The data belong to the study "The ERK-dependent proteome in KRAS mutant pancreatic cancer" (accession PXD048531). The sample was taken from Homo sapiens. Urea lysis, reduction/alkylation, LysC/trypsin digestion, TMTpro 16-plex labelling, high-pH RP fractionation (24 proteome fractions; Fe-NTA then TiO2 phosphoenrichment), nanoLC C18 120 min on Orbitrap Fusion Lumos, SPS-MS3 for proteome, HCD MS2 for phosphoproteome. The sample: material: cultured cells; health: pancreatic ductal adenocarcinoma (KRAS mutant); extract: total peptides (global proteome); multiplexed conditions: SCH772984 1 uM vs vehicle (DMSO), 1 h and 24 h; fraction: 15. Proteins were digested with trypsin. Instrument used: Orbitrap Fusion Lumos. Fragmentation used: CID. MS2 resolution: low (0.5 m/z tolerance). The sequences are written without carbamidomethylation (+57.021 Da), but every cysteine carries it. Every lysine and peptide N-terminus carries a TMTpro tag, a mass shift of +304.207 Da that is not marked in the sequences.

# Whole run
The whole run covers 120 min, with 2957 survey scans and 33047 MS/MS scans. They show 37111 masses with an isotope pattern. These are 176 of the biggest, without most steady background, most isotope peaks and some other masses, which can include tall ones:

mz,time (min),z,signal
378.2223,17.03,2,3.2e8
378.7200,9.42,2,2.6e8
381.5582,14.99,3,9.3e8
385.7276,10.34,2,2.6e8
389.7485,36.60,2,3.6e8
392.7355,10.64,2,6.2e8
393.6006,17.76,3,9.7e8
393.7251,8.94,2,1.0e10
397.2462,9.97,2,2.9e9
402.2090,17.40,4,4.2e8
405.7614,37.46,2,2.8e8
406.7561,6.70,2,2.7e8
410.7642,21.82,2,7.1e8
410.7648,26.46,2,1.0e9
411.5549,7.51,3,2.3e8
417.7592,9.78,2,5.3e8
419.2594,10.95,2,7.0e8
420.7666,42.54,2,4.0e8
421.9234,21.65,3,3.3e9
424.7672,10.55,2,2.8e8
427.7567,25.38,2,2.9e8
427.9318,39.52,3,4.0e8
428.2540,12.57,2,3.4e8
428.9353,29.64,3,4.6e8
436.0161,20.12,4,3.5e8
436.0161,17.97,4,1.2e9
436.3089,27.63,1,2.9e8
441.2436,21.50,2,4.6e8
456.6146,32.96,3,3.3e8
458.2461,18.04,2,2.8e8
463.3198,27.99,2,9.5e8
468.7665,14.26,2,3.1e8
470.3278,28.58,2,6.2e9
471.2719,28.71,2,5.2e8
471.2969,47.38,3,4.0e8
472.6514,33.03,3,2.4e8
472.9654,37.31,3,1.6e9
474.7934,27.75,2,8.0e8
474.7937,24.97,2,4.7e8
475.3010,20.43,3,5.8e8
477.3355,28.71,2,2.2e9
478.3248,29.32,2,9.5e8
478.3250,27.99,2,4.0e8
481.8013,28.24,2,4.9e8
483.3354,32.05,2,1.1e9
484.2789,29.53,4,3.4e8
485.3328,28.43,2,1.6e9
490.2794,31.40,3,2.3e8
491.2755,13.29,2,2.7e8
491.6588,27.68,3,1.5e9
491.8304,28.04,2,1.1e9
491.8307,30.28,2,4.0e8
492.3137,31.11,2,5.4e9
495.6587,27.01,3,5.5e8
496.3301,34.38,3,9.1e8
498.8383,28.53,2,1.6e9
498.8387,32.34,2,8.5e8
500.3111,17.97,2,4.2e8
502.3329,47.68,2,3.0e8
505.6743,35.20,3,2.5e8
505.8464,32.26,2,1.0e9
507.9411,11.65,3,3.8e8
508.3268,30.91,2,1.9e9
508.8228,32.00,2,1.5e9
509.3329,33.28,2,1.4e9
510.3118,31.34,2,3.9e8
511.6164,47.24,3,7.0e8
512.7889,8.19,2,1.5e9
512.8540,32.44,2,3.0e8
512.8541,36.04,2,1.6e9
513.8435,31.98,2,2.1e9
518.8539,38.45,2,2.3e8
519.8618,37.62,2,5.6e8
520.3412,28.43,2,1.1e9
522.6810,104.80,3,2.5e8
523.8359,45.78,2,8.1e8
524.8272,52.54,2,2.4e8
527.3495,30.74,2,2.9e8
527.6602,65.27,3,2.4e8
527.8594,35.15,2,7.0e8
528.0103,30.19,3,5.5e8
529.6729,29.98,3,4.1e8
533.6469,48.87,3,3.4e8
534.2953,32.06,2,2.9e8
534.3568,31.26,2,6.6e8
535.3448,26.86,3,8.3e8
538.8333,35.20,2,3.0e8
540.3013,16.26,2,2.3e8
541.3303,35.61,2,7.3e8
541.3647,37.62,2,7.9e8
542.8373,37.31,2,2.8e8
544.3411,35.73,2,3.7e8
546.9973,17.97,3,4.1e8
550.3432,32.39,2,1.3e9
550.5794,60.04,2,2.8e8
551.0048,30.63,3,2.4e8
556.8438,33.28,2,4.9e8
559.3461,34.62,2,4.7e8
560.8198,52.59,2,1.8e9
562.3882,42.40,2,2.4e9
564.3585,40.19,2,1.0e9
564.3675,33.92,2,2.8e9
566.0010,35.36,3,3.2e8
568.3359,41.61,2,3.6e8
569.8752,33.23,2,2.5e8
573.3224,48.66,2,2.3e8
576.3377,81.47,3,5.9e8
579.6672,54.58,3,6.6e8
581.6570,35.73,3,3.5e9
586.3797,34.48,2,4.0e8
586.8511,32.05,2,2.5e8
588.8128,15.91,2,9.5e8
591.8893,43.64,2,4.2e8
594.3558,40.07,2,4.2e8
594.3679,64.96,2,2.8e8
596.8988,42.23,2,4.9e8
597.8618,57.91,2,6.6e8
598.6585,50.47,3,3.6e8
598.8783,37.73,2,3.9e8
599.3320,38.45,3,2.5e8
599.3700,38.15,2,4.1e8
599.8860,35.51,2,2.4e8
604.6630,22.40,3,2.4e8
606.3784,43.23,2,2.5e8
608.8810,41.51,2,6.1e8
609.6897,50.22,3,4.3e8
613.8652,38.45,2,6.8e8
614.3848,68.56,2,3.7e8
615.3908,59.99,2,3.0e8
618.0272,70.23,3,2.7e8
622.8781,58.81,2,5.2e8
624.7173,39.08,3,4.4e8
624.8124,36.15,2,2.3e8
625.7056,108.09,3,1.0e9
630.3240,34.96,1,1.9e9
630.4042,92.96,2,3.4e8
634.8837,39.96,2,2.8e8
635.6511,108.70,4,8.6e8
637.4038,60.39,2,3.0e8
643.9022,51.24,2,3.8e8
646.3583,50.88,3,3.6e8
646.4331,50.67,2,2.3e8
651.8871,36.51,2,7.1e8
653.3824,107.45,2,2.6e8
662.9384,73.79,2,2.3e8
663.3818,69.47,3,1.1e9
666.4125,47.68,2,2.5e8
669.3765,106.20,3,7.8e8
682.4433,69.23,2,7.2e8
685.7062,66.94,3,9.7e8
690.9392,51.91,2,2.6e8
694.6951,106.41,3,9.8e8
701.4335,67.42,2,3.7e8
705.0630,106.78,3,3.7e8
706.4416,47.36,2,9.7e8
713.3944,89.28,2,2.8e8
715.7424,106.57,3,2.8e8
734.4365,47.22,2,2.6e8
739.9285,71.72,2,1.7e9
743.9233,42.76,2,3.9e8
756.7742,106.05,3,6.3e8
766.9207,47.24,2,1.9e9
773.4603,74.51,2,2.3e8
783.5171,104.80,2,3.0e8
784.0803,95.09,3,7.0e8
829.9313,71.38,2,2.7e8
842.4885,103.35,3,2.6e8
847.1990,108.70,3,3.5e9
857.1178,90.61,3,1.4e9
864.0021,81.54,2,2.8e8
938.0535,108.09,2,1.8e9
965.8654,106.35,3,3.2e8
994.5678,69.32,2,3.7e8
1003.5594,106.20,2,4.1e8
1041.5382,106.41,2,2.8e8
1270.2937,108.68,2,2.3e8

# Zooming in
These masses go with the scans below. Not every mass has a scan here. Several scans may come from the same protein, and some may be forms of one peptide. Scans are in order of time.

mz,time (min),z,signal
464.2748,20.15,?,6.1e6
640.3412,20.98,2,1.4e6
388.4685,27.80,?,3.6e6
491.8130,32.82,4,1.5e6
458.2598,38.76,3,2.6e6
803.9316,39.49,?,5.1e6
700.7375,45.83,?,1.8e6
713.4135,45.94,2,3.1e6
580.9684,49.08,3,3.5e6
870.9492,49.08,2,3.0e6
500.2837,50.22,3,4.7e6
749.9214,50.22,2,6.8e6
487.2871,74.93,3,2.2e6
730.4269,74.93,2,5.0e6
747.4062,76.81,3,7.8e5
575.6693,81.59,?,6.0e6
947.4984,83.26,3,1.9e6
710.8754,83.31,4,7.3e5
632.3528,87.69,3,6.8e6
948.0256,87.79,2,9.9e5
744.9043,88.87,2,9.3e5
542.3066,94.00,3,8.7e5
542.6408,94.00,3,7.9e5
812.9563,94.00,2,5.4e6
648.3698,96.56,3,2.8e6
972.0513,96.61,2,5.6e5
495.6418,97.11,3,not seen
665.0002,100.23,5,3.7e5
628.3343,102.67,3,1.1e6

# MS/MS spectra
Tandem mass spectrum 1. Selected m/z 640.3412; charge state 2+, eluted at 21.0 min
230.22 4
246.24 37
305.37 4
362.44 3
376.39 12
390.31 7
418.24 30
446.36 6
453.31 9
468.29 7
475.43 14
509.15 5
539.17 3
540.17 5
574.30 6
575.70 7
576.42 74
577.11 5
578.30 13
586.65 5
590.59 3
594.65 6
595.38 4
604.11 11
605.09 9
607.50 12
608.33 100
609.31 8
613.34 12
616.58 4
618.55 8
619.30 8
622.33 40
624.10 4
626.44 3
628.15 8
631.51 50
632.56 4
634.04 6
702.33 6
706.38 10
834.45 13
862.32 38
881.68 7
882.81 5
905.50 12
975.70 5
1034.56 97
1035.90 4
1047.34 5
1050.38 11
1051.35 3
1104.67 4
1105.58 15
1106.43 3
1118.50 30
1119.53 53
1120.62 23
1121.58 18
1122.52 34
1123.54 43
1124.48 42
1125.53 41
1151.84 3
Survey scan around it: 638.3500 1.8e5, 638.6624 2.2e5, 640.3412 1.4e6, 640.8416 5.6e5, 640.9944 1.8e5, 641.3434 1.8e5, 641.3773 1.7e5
Best hit: LCQQAEAR
ID confidence: high
From: SH3 domain-binding protein 5-like (SH3BP5L, Q7L8J4)
Peak annotations: b6 1034.56 | prec-H2O(2+) 631.51 | y7 862.32 | y2 246.24 | b1 418.24 | b7 1105.58 | b4 834.45 | b2 578.30 | b5 905.50 | b3 706.38 | a1 390.31 | y6 702.33 | y5 574.30 | y4 446.36 | b7+i 1106.43

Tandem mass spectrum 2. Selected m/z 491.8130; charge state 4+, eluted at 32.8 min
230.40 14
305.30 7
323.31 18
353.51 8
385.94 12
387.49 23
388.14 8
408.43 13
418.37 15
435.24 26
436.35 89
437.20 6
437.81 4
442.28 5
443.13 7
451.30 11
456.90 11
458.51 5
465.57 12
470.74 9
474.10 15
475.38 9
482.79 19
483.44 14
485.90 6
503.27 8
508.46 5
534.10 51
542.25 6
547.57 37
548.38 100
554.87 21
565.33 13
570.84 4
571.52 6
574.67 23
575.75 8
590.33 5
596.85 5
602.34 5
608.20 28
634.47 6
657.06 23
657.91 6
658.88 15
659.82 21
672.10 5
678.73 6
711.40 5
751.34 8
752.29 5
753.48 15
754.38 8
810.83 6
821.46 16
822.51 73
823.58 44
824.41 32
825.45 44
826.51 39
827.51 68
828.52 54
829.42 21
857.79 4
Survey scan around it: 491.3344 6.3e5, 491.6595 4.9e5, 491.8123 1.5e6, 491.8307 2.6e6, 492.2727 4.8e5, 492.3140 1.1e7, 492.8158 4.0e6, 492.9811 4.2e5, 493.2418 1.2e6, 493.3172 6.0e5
Best hit: no confident match

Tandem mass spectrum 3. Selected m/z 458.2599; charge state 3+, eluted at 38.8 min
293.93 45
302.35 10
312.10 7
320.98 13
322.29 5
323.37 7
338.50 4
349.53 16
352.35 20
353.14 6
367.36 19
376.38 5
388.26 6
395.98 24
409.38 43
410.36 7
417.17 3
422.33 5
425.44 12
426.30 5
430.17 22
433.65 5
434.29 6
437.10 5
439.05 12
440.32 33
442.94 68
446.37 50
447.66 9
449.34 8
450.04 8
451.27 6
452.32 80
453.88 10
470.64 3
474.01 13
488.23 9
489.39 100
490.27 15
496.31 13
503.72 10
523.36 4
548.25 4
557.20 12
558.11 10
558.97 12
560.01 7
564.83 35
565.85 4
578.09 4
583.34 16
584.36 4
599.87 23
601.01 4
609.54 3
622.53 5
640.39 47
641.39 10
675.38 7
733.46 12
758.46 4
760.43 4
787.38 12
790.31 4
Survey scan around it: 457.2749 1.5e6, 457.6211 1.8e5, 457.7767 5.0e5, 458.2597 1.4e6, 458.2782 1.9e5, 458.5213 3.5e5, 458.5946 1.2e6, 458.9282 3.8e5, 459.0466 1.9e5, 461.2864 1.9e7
Best hit: ALPFGSSPHR
ID confidence: high
From: Osteopetrosis-associated transmembrane protein 1 (OSTM1, Q86WC4)
Peak annotations: b2 489.39 | prec-H2O(3+) 452.32 | y8(2+) 442.94 | y6 640.39 | b3(2+) 293.93 | y3 409.38 | b5(2+) 395.98 | b9(2+) 599.87 | y5 583.34 | b2+i 490.27 | b7-H2O(2+) 474.01 | y4 496.31 | y6(2+) 320.98 | b4 733.46 | y7 787.38 | y6+i 641.39 | y3+i 410.36 | b1 376.38 | y5+i 584.36

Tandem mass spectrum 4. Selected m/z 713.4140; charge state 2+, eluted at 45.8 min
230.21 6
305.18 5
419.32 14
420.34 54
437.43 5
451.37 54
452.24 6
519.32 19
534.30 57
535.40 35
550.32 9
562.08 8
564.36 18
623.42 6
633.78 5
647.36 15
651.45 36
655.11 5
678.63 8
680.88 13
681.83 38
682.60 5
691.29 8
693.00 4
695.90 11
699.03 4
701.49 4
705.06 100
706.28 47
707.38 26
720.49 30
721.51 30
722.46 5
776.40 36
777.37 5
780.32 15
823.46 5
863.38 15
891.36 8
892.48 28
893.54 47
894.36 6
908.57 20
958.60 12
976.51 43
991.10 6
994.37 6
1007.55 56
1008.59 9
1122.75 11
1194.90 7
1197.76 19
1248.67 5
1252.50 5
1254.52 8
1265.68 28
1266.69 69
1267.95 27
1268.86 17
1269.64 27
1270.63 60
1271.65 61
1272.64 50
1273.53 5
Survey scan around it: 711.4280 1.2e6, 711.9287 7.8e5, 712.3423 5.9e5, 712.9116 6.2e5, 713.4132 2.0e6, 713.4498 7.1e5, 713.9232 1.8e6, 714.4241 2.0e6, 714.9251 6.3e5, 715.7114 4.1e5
Best hit: no confident match

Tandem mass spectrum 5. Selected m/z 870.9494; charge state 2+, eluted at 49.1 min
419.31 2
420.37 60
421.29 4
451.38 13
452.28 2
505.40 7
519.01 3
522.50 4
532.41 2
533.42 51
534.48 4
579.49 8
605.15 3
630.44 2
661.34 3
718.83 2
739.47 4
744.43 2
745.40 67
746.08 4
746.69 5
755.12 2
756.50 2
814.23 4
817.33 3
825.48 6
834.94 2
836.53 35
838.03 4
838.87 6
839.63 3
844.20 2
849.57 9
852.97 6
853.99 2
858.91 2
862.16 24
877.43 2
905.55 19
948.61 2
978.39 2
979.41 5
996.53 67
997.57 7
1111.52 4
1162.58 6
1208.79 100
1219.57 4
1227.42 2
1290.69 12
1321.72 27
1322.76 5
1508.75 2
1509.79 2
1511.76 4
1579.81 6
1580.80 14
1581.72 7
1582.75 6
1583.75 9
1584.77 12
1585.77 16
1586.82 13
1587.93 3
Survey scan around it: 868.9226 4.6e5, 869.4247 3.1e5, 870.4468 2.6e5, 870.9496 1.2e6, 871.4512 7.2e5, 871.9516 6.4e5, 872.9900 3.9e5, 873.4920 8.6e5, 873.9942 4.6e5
Best hit: DIPDCPCGAK
ID confidence: high
From: Programmed cell death protein 2 (PDCD2, Q16342)
Peak annotations: y8 1208.79 | y6 996.53 | b4 745.40 | b1 420.37 | b2 533.42 | y5 836.53 | y9 1321.72 | prec-H2O(2+) 862.16 | b5 905.55 | y1 451.38 | b9 1290.69 | y3 579.49 | y6+i 997.57 | b7 1162.58 | y9+i 1322.76 | y2 522.50 | y7 1111.52 | y4 739.47 | b1+i 421.29 | b8 1219.57 | b2+i 534.48 | y9(2+) 661.34 | b3 630.44 | y1+i 452.28

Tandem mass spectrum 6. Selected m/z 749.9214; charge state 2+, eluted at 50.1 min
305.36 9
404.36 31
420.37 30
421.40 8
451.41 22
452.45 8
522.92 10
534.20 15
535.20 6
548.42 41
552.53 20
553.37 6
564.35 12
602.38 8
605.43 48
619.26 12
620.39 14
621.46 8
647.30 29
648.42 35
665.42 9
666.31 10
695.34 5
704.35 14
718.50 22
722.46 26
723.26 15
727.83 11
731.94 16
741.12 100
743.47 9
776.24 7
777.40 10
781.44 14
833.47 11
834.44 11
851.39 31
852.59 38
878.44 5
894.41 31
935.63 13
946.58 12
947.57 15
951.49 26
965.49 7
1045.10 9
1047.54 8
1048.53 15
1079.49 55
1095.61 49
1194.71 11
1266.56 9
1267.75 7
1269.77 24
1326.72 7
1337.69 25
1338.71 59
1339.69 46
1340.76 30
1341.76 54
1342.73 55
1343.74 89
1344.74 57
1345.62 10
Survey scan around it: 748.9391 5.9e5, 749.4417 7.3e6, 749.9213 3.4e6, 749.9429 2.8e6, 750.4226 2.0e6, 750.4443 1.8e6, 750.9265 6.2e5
Best hit: VCGCLGPK
ID confidence: high
From: Programmed cell death protein 2 (PDCD2, Q16342)
Peak annotations: prec-H2O(2+) 741.12 | y7 1095.61 | y3 605.43 | y2 548.42 | b5 894.41 | b1 404.36 | b6 951.49 | y4 718.50 | y1 451.41 | b7 1048.53 | b4 781.44 | y6 935.63 | b2 564.35 | y1+i 452.45 | y5 878.44

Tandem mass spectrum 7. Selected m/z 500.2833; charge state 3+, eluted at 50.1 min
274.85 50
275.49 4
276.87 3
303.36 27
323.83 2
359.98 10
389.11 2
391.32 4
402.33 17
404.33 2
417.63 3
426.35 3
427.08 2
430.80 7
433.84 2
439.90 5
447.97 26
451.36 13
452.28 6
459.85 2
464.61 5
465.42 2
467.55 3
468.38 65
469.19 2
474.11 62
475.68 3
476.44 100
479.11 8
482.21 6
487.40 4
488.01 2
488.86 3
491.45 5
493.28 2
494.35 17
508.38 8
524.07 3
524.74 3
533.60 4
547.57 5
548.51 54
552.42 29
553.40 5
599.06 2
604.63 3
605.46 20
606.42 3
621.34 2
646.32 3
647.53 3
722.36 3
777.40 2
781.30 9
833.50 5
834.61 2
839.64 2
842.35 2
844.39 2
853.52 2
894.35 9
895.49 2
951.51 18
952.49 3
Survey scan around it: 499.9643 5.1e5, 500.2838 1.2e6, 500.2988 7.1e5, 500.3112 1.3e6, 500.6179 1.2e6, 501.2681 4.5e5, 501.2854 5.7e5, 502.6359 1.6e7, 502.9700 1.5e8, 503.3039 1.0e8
The same neutral mass as scan 6, at another charge and at about the same time. The peaks in common include that scan's b4, b5, b6, y1 and y3.
Best hit: VCGCLGPK
ID confidence: high
From: Programmed cell death protein 2 (PDCD2, Q16342)
Peak annotations: b6(2+) 476.44 | y6(2+) 468.38 | y2 or y7(2+) 548.51 | y2(2+) 274.85 | y3(2+) 303.36 | b5(2+) 447.97 | y3 605.46 | b6 951.51 | prec-H2O(3+) 494.35 | y1 451.36 | y4(2+) 359.98 | b5 894.35 | b4 781.30 | y5(2+) 439.90 | b4(2+) 391.32 | b6+i 952.49 | y3+i 606.42 | b5+i 895.49

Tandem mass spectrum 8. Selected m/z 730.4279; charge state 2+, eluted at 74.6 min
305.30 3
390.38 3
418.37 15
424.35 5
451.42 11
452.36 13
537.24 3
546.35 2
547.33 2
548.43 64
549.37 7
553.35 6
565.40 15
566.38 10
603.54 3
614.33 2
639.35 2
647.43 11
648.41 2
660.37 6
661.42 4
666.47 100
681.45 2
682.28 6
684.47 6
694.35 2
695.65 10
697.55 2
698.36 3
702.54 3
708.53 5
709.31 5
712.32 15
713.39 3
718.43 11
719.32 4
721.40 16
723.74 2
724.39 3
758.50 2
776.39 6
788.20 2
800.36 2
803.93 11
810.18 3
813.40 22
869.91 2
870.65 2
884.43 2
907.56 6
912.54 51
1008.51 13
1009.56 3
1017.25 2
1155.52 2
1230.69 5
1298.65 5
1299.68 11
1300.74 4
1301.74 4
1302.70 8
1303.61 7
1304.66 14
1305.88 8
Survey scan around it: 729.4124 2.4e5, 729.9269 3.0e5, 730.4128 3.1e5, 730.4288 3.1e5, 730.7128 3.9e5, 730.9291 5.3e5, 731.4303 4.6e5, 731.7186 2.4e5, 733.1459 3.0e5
Best hit: FTMEVPK
ID confidence: high
From: Stalled ribosome sensor GCN1 (GCN1, Q92616)
Peak annotations: b3-H2O 666.47 | y2 548.43 | b5 912.54 | b4 813.40 | prec-H2O(2+) 721.40 | b1 452.36 | y6 1008.51 | y3 647.43 | y1 451.42 | y2+i 549.37 | b3 684.47 | y4 776.39 | y5 907.56 | b2 553.35 | a1 424.35 | a5 884.43 | y4-H2O 758.50 | y3+i 648.41

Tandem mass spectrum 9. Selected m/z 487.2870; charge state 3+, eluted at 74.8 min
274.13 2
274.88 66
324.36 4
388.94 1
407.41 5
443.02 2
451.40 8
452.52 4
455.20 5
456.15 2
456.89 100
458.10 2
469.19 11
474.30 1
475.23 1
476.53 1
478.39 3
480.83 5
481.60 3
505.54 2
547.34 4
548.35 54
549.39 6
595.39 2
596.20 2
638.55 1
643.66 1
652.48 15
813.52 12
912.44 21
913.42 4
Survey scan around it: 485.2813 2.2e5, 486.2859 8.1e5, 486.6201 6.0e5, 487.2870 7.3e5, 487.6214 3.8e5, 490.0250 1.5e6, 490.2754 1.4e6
Same neutral mass as scan 8, at another charge and at about the same time. Recurring here: that scan's b4, b5, y1 and y2.
Best hit: FTMEVPK
ID confidence: high
From: Stalled ribosome sensor GCN1 (GCN1, Q92616)
Peak annotations: b5(2+) 456.89 | y2(2+) 274.88 | y2 548.35 | b5 912.44 | b4 813.52 | y1 451.40 | y2+i 549.39 | b4(2+) 407.41 | b5+i 913.42 | y3(2+) 324.36

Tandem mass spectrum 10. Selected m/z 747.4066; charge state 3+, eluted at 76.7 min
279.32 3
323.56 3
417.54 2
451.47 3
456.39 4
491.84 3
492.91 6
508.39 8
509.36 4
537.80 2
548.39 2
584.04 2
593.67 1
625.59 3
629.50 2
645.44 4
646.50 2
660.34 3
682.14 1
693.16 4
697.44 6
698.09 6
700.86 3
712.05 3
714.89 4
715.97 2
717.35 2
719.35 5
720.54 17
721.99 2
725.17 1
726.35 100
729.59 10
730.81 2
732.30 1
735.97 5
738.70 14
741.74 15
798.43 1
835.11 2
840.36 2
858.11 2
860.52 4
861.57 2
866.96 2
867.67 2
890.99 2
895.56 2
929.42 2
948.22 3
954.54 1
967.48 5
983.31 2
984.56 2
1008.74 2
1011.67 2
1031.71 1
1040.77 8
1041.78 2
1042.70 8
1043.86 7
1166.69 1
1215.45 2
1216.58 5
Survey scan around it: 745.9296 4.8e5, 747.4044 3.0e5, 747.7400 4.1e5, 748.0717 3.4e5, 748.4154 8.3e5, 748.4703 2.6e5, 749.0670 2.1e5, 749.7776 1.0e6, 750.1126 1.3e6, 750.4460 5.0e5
Best hit: CM(+15.99)LDAALATLNTHGK
ID confidence: high
From: Stalled ribosome sensor GCN1 (GCN1, Q92616)
Peak annotations: prec-H2O(3+) 741.74 | b11-H2O(2+) 738.70 | y4-NH3 729.59 | y2 508.39 | a3 697.44 | y5 860.52 | y2+i 509.36 | y3 645.44 | y1 451.47 | y11(2+) 700.86 | b7(2+) 548.39 | b13(2+) 866.96 | b14(2+) 895.56 | y5+i 861.57

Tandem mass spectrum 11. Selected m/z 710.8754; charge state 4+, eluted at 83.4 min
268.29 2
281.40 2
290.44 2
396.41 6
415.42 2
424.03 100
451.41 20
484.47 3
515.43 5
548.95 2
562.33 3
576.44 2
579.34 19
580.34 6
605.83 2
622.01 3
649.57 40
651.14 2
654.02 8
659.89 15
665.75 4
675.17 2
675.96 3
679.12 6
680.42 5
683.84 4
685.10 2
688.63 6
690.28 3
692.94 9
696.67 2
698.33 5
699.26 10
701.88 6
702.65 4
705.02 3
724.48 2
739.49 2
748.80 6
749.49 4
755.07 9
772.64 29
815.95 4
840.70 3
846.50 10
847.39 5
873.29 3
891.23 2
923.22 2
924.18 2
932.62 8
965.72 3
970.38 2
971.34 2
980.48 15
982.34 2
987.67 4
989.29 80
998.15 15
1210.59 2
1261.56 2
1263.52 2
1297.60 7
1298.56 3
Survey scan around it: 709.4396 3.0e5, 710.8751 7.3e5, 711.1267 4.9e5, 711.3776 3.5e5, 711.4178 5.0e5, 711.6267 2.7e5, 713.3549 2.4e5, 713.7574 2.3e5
Best hit: YLQEEENSPPSDSTIPGIQK
ID confidence: fairly high
From: Threonylcarbamoyladenosine tRNA methylthiotransferase (CDKAL1, Q5VV42)
Peak annotations: y5(2+) 424.03 | b15-H2O(2+) 989.29 | b8(2+) 649.57 | y12(2+) 772.64 | y1 451.41 | y2 579.34 | b15(2+) 998.15 | y5 846.50 | b14-H2O(2+) 932.62 | b8 1297.60 | y2+i 580.34 | y4 749.49 | y13(2+) 815.95 | b8+i 1298.56 | y2-NH3 562.33 | b7 1210.59

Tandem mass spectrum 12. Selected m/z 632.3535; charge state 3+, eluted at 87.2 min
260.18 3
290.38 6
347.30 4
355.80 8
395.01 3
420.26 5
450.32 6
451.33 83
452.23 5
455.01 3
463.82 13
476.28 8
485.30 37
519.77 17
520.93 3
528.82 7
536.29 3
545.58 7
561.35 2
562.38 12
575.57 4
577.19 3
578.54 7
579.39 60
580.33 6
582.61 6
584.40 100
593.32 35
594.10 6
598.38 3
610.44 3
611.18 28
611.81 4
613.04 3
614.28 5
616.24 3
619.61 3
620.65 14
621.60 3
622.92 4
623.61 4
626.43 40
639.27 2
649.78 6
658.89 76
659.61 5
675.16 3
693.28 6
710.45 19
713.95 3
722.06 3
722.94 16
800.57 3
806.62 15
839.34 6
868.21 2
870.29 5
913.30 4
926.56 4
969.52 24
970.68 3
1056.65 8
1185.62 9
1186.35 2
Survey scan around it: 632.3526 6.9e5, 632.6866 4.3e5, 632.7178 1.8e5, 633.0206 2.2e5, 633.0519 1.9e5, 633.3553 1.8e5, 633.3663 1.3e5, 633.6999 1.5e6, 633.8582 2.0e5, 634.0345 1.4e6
Best hit: TLSSLYSEMQK
ID confidence: high
From: Osteopetrosis-associated transmembrane protein 1 (OSTM1, Q86WC4)
Peak annotations: b8-H2O(2+) 584.40 | y1 451.33 | b9(2+) 658.89 | y2 579.39 | prec-H2O(3+) 626.43 | b6(2+) 485.30 | b8(2+) 593.32 | b6 969.52 | y3 710.45 | b7-H2O(2+) 519.77 | b10(2+) 722.94 | b5 806.62 | y5(2+) 463.82 | y2-NH3 562.38 | b8 1185.62 | b7 1056.65 | b7(2+) 528.82 | y2+i 580.33 | y1+i 452.23 | y4(2+) 420.26 | y5 926.56 | b6+i 970.68 | y2-H2O 561.35

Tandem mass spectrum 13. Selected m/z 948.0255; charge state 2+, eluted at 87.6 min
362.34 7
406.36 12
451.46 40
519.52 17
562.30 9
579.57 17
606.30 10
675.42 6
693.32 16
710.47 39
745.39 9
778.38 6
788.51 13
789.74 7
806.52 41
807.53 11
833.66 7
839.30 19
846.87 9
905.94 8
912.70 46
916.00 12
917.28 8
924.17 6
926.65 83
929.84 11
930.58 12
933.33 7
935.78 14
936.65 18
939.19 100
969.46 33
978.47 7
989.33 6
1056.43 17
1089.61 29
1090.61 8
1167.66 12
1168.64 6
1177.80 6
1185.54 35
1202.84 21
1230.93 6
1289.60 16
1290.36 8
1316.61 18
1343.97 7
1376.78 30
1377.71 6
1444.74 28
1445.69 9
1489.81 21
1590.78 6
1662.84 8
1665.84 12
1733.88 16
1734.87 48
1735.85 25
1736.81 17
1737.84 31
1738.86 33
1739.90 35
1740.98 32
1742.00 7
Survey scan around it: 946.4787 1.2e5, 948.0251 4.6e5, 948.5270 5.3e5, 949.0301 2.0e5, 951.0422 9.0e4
Same neutral mass as scan 12, at another charge and at about the same time. Shared peaks include that scan's b5, b6, b7, b8, y1, y2, y3 and y5.
Best hit: TLSSLYSEMQK
ID confidence: high
From: Osteopetrosis-associated transmembrane protein 1 (OSTM1, Q86WC4)
Peak annotations: prec-H2O(2+) 939.19 | y5 926.65 | b5 806.52 | y1 451.46 | y3 710.47 | b8 1185.54 | b6 969.46 | y9 1376.78 | y6 1089.61 | b10 1444.74 | y10 1489.81 | y7 1202.84 | y4 839.30 | b9 1316.61 | b2 519.52 | b7 1056.43 | y2 579.57 | y8 1289.60 | b4 693.32 | b5-H2O 788.51 | b8-H2O 1167.66 | b1 406.36 | b5+i 807.53 | b3 606.30 | b10+i 1445.69 | y10(2+) 745.39 | y2-NH3 562.30 | y6+i 1090.61 | b4-H2O 675.42 | y9+i 1377.71 | b8-H2O+i 1168.64

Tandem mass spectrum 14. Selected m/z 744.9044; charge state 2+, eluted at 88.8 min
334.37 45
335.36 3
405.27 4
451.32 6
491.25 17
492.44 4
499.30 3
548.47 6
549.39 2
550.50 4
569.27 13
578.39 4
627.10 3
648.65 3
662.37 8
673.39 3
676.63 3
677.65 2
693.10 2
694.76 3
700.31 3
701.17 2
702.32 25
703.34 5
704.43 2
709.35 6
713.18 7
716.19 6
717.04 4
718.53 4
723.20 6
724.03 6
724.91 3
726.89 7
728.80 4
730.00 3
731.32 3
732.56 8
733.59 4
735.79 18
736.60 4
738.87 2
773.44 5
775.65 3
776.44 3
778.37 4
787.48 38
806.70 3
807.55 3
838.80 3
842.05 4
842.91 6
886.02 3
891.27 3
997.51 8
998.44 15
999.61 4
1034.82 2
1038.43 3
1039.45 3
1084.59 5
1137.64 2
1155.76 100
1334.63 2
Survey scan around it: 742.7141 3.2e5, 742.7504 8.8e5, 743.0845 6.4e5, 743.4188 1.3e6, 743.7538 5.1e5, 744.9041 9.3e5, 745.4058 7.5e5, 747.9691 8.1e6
Best hit: GEPGAAPLSAPAF
ID confidence: high
From: Stalled ribosome sensor GCN1 (GCN1, Q92616)
Peak annotations: b10 1155.76 | a1 or y3 334.37 | b6 787.48 | y7 702.32 | prec-H2O(2+) 735.79 | b2 491.25 | y11 998.44 | b8 997.51 | y8 773.44 | y7+i 703.34 | b9 1084.59 | b2+i 492.44 | y4 405.27 | y11+i 999.61 | b10-H2O 1137.64

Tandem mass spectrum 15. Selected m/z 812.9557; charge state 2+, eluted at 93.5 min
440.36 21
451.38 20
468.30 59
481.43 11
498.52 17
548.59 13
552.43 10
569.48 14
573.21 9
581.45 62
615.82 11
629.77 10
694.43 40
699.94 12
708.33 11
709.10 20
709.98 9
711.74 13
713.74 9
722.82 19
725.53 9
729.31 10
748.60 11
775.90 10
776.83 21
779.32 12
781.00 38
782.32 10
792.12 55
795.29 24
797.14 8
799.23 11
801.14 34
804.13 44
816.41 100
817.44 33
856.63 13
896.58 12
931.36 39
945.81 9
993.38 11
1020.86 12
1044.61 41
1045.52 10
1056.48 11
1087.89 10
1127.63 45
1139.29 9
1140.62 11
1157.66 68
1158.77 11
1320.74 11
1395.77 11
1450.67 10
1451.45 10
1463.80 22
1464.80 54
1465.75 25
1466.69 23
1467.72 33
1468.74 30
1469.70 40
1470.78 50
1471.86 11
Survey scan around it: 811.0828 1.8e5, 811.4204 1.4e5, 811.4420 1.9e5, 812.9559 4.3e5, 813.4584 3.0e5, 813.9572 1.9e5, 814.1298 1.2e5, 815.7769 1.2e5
Best hit: YLLDSCAPLLR
ID confidence: high
From: Stalled ribosome sensor GCN1 (GCN1, Q92616)
Peak annotations: y7 816.41 | y10 1157.66 | b2 581.45 | b1 468.30 | b7 1127.63 | prec-H2O(2+) 804.13 | y9 1044.61 | b3 694.43 | y8 931.36 | y7+i 817.44 | a1 440.36 | y5 569.48 | b5 896.58 | y10+i 1158.77 | b6 1056.48 | y10-NH3 1140.62 | y6 729.31 | b10 1450.67 | y9+i 1045.52

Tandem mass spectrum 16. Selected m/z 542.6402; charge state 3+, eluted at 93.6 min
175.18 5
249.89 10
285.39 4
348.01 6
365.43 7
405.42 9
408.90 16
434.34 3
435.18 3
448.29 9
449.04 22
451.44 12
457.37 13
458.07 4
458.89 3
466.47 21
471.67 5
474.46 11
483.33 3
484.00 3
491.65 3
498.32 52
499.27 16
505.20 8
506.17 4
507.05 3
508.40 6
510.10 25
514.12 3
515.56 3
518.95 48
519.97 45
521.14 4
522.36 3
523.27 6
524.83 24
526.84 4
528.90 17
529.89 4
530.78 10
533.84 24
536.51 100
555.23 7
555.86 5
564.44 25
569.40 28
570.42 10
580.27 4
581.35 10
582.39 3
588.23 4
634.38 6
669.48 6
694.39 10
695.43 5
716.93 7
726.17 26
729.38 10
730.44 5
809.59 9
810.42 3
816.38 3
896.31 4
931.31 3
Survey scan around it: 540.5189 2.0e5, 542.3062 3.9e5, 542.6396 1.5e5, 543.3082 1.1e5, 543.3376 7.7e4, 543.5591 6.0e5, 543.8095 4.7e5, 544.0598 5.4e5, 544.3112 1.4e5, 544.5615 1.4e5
Best hit: YLLDSCAPLLR at M+1
ID confidence: high
From: Stalled ribosome sensor GCN1 (GCN1, Q92616)
Peak annotations: prec-H2O(3+) 536.51 | y4 498.32 | y5 569.40 | b10(2+) 726.17 | b7(2+) 564.44 | b5(2+) 449.04 | y8(2+) 466.47 | b6(2+) 528.90 | y7(2+) 408.90 | y4+i 499.27 | y8-H2O(2+) 457.37 | b2 581.35 | b3 694.39 | y4(2+) 249.89 | y6 729.38 | y5+i 570.42 | b4(2+) 405.42 | b4 809.59 | y6(2+) 365.43 | b10-H2O(2+) 716.93 | b9(2+) 669.48 | y6+i 730.44 | b3+i 695.43 | y1 175.18 | y5(2+) 285.39 | y7 816.38 | b4+i 810.42 | b2+i 582.39

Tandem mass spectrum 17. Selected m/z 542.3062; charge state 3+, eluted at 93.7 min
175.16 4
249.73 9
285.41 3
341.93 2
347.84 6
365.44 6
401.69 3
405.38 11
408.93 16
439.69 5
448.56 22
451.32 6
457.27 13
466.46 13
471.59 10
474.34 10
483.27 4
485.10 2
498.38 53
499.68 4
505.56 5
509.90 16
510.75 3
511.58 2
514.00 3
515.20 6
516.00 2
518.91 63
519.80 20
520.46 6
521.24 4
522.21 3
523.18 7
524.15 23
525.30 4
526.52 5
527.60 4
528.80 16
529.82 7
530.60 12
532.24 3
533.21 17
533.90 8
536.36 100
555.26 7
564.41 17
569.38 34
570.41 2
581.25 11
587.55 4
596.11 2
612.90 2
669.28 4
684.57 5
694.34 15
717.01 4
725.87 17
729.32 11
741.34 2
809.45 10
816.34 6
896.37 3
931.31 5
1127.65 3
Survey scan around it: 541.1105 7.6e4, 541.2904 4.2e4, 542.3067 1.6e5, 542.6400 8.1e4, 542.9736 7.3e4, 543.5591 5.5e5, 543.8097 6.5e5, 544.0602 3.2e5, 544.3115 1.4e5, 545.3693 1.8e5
The same neutral mass as scan 15, in a different charge state and at about the same time. Recurring here: that scan's b2, b3, b5, b7, y5, y6, y7 and y8.
Best hit: YLLDSCAPLLR
ID confidence: high
From: Stalled ribosome sensor GCN1 (GCN1, Q92616)
Peak annotations: prec-H2O(3+) 536.36 | y4 498.38 | y5 569.38 | b5(2+) 448.56 | b7(2+) 564.41 | b10(2+) 725.87 | y7(2+) 408.93 | b6(2+) 528.80 | b3 694.34 | y8-H2O(2+) 457.27 | y8(2+) 466.46 | y6 729.32 | b4(2+) 405.38 | b2 581.25 | b4 809.45 | y4(2+) 249.73 | y7 816.34 | y6(2+) 365.44 | y8 931.31 | b9(2+) 669.28 | y1 175.16 | b5 896.37 | b7 1127.65 | y5(2+) 285.41 | y5+i 570.41 | b8(2+) 612.90

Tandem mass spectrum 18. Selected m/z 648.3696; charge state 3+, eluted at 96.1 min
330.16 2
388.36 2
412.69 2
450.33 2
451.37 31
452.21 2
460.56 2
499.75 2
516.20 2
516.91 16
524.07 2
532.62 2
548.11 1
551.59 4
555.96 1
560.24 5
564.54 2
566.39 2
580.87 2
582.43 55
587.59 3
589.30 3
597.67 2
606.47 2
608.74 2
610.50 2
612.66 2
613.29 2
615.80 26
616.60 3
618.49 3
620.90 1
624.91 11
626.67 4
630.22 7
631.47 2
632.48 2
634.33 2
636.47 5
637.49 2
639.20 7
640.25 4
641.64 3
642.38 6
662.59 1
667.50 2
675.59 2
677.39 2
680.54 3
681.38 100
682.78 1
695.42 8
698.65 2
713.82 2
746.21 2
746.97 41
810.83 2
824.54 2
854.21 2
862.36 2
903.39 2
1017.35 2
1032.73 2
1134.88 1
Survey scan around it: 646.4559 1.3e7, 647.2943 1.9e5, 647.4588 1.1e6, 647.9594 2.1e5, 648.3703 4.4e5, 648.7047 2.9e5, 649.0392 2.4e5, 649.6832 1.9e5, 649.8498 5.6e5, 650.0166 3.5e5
Best hit: QGVCIGLSEIMK
ID confidence: high
From: Stalled ribosome sensor GCN1 (GCN1, Q92616)
Peak annotations: b10(2+) 681.38 | y2 582.43 | b11(2+) 746.97 | y1 451.37 | b9-H2O(2+) 615.80 | b7(2+) 516.91 | b9(2+) 624.91 | y3 695.42 | b8(2+) 560.24 | b3 589.30 | y1+i 452.21 | b5 862.36

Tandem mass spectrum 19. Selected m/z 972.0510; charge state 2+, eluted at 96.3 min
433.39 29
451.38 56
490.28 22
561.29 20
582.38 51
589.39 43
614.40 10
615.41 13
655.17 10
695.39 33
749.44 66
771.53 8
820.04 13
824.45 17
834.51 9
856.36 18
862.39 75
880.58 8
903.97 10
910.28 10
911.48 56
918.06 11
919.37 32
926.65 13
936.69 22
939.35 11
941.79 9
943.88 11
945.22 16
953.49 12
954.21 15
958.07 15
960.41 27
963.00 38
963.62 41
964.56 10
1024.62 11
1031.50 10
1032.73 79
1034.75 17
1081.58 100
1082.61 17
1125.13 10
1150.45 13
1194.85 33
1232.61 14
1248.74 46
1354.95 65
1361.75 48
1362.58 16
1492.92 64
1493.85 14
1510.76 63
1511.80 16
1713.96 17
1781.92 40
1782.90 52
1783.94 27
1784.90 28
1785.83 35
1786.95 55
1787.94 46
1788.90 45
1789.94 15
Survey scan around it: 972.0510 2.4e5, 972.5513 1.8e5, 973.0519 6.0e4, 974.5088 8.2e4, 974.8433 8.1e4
Same neutral mass as scan 18, at another charge and at about the same time. The peaks in common include scan 18's b3, b5, y1, y2 and y3.
Best hit: QGVCIGLSEIMK
ID confidence: high
From: Stalled ribosome sensor GCN1 (GCN1, Q92616)
Peak annotations: y7 1081.58 | b7 1032.73 | b5 862.39 | b4 749.44 | y9 1354.95 | b11 1492.92 | y11 1510.76 | y1 451.38 | y5 911.48 | y2 582.38 | b10 1361.75 | b9 1248.74 | b3 589.39 | prec-H2O(2+) 963.00 | y8 1194.85 | y3 695.39 | b6 919.37 | b1 433.39 | b2 490.28 | a3 561.29 | y4 824.45 | y7+i 1082.61 | b10+i 1362.58 | y11+i 1511.80 | b11+i 1493.85 | y6 1024.62 | a5 834.51

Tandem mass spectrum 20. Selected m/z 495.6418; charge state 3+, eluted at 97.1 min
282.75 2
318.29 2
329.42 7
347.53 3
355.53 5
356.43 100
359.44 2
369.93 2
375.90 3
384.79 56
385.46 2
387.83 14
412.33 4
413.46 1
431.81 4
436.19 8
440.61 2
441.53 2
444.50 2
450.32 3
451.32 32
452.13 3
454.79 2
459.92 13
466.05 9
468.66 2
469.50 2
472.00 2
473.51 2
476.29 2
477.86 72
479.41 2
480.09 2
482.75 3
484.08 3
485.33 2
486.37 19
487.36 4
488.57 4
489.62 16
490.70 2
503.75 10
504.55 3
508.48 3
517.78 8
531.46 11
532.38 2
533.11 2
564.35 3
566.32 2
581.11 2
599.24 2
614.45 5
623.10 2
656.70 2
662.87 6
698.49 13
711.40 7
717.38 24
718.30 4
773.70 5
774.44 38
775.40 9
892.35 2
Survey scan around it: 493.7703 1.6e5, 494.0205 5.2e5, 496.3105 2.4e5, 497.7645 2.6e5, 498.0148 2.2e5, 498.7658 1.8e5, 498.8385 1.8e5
Best hit: LIWGPYK
ID confidence: high
From: Protein transport protein Sec31A (SEC31A, O94979)
Peak annotations: y3(2+) 356.43 | y5(2+) 477.86 | y4(2+) 384.79 | b4 774.44 | y1 451.32 | b3 717.38 | prec-H2O(3+) 489.62 | b4(2+) 387.83 | b2 531.46 | b4+i 775.40 | b6(2+) 517.78 | y3 711.40 | y2 614.45 | b3+i 718.30 | y1+i 452.13 | b2+i 532.38

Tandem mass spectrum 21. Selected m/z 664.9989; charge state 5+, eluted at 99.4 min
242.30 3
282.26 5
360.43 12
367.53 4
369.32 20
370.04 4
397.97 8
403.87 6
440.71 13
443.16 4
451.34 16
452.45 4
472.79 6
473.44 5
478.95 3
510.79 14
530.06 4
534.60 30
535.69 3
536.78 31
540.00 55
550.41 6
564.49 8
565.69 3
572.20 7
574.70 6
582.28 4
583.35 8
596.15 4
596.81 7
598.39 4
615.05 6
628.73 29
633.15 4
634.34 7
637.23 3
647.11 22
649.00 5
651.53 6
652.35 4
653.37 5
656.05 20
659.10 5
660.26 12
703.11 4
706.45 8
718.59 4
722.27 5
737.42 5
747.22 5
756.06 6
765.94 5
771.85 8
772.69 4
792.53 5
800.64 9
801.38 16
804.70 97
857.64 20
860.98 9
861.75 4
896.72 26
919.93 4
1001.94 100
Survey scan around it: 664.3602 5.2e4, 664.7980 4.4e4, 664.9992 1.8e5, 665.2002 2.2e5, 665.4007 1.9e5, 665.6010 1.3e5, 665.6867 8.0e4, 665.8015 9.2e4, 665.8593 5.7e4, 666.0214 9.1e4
Best hit: not identified

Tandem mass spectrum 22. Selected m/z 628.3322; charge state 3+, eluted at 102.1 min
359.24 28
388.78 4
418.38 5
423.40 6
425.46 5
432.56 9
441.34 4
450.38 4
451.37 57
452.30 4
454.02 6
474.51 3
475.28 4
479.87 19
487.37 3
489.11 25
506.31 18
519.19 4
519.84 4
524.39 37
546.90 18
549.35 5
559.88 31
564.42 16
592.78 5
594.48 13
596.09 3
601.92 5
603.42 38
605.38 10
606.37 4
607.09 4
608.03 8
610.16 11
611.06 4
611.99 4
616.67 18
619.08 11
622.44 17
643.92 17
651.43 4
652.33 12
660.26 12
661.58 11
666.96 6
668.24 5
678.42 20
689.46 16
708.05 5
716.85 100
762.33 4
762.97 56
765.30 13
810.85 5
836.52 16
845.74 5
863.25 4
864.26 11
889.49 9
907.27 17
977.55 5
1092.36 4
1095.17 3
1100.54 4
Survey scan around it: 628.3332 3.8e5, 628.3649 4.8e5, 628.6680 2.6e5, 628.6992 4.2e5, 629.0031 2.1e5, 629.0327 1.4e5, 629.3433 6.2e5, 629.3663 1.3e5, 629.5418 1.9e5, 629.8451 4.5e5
Best hit: NPFLSLAACVM(+15.99)PSR
ID confidence: high
From: Stalled ribosome sensor GCN1 (GCN1, Q92616)
Peak annotations: b11(2+) 762.97 | b7(2+) 524.39 | b8(2+) 559.88 | y3 359.24 | y4 506.31 | prec-H2O(3+) 622.44 | y8 907.27 | y7 836.52 | b10(2+) 689.46 | y6 765.30 | y5 605.38 | y8-H2O 889.49 | y5+i 606.37

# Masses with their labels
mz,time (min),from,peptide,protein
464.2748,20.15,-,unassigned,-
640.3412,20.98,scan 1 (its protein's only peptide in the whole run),LCQQAEAR,SH3BP5L (rests on one peptide)
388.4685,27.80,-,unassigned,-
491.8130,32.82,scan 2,unassigned,-
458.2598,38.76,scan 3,ALPFGSSPHR,OSTM1
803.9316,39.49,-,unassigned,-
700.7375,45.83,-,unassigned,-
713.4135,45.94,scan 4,unassigned,-
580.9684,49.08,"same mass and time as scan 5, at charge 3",DIPDCPCGAK,PDCD2
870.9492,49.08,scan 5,DIPDCPCGAK,PDCD2
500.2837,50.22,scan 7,VCGCLGPK,PDCD2
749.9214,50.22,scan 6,VCGCLGPK,PDCD2
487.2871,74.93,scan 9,FTMEVPK,GCN1
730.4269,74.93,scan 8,FTMEVPK,GCN1
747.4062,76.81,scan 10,CM(+15.99)LDAALATLNTHGK,GCN1
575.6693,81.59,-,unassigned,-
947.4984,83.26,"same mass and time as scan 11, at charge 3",YLQEEENSPPSDSTIPGIQK,CDKAL1
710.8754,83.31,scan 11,YLQEEENSPPSDSTIPGIQK,CDKAL1
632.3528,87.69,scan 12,TLSSLYSEMQK,OSTM1
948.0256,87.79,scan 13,TLSSLYSEMQK,OSTM1
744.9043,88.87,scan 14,GEPGAAPLSAPAF,GCN1
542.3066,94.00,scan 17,YLLDSCAPLLR,GCN1
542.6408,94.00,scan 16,YLLDSCAPLLR at M+1,GCN1
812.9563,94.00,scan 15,YLLDSCAPLLR,GCN1
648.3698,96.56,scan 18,QGVCIGLSEIMK,GCN1
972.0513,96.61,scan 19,QGVCIGLSEIMK,GCN1
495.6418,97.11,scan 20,LIWGPYK,SEC31A
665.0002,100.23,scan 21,unassigned,-
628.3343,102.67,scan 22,NPFLSLAACVM(+15.99)PSR,GCN1

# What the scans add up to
- Scans 3, 12 and 13: 2 peptides of Osteopetrosis-associated transmembrane protein 1 (OSTM1, Q86WC4). These scans cover residues 32-41 and 230-240 of its 334 residues.
- Scans 5, 6 and 7: 2 peptides of Programmed cell death protein 2 (PDCD2, Q16342). These scans cover residues 137-144 and 277-286 of its 344 residues.
- Scans 8, 9, 10, 14, 15, 16, 17, 18, 19 and 22: 6 peptides of Stalled ribosome sensor GCN1 (GCN1, Q92616). These scans cover residues 241-251, 417-423, 899-912, 966-978, 1275-1289 and 1981-1992 of its 2671 residues.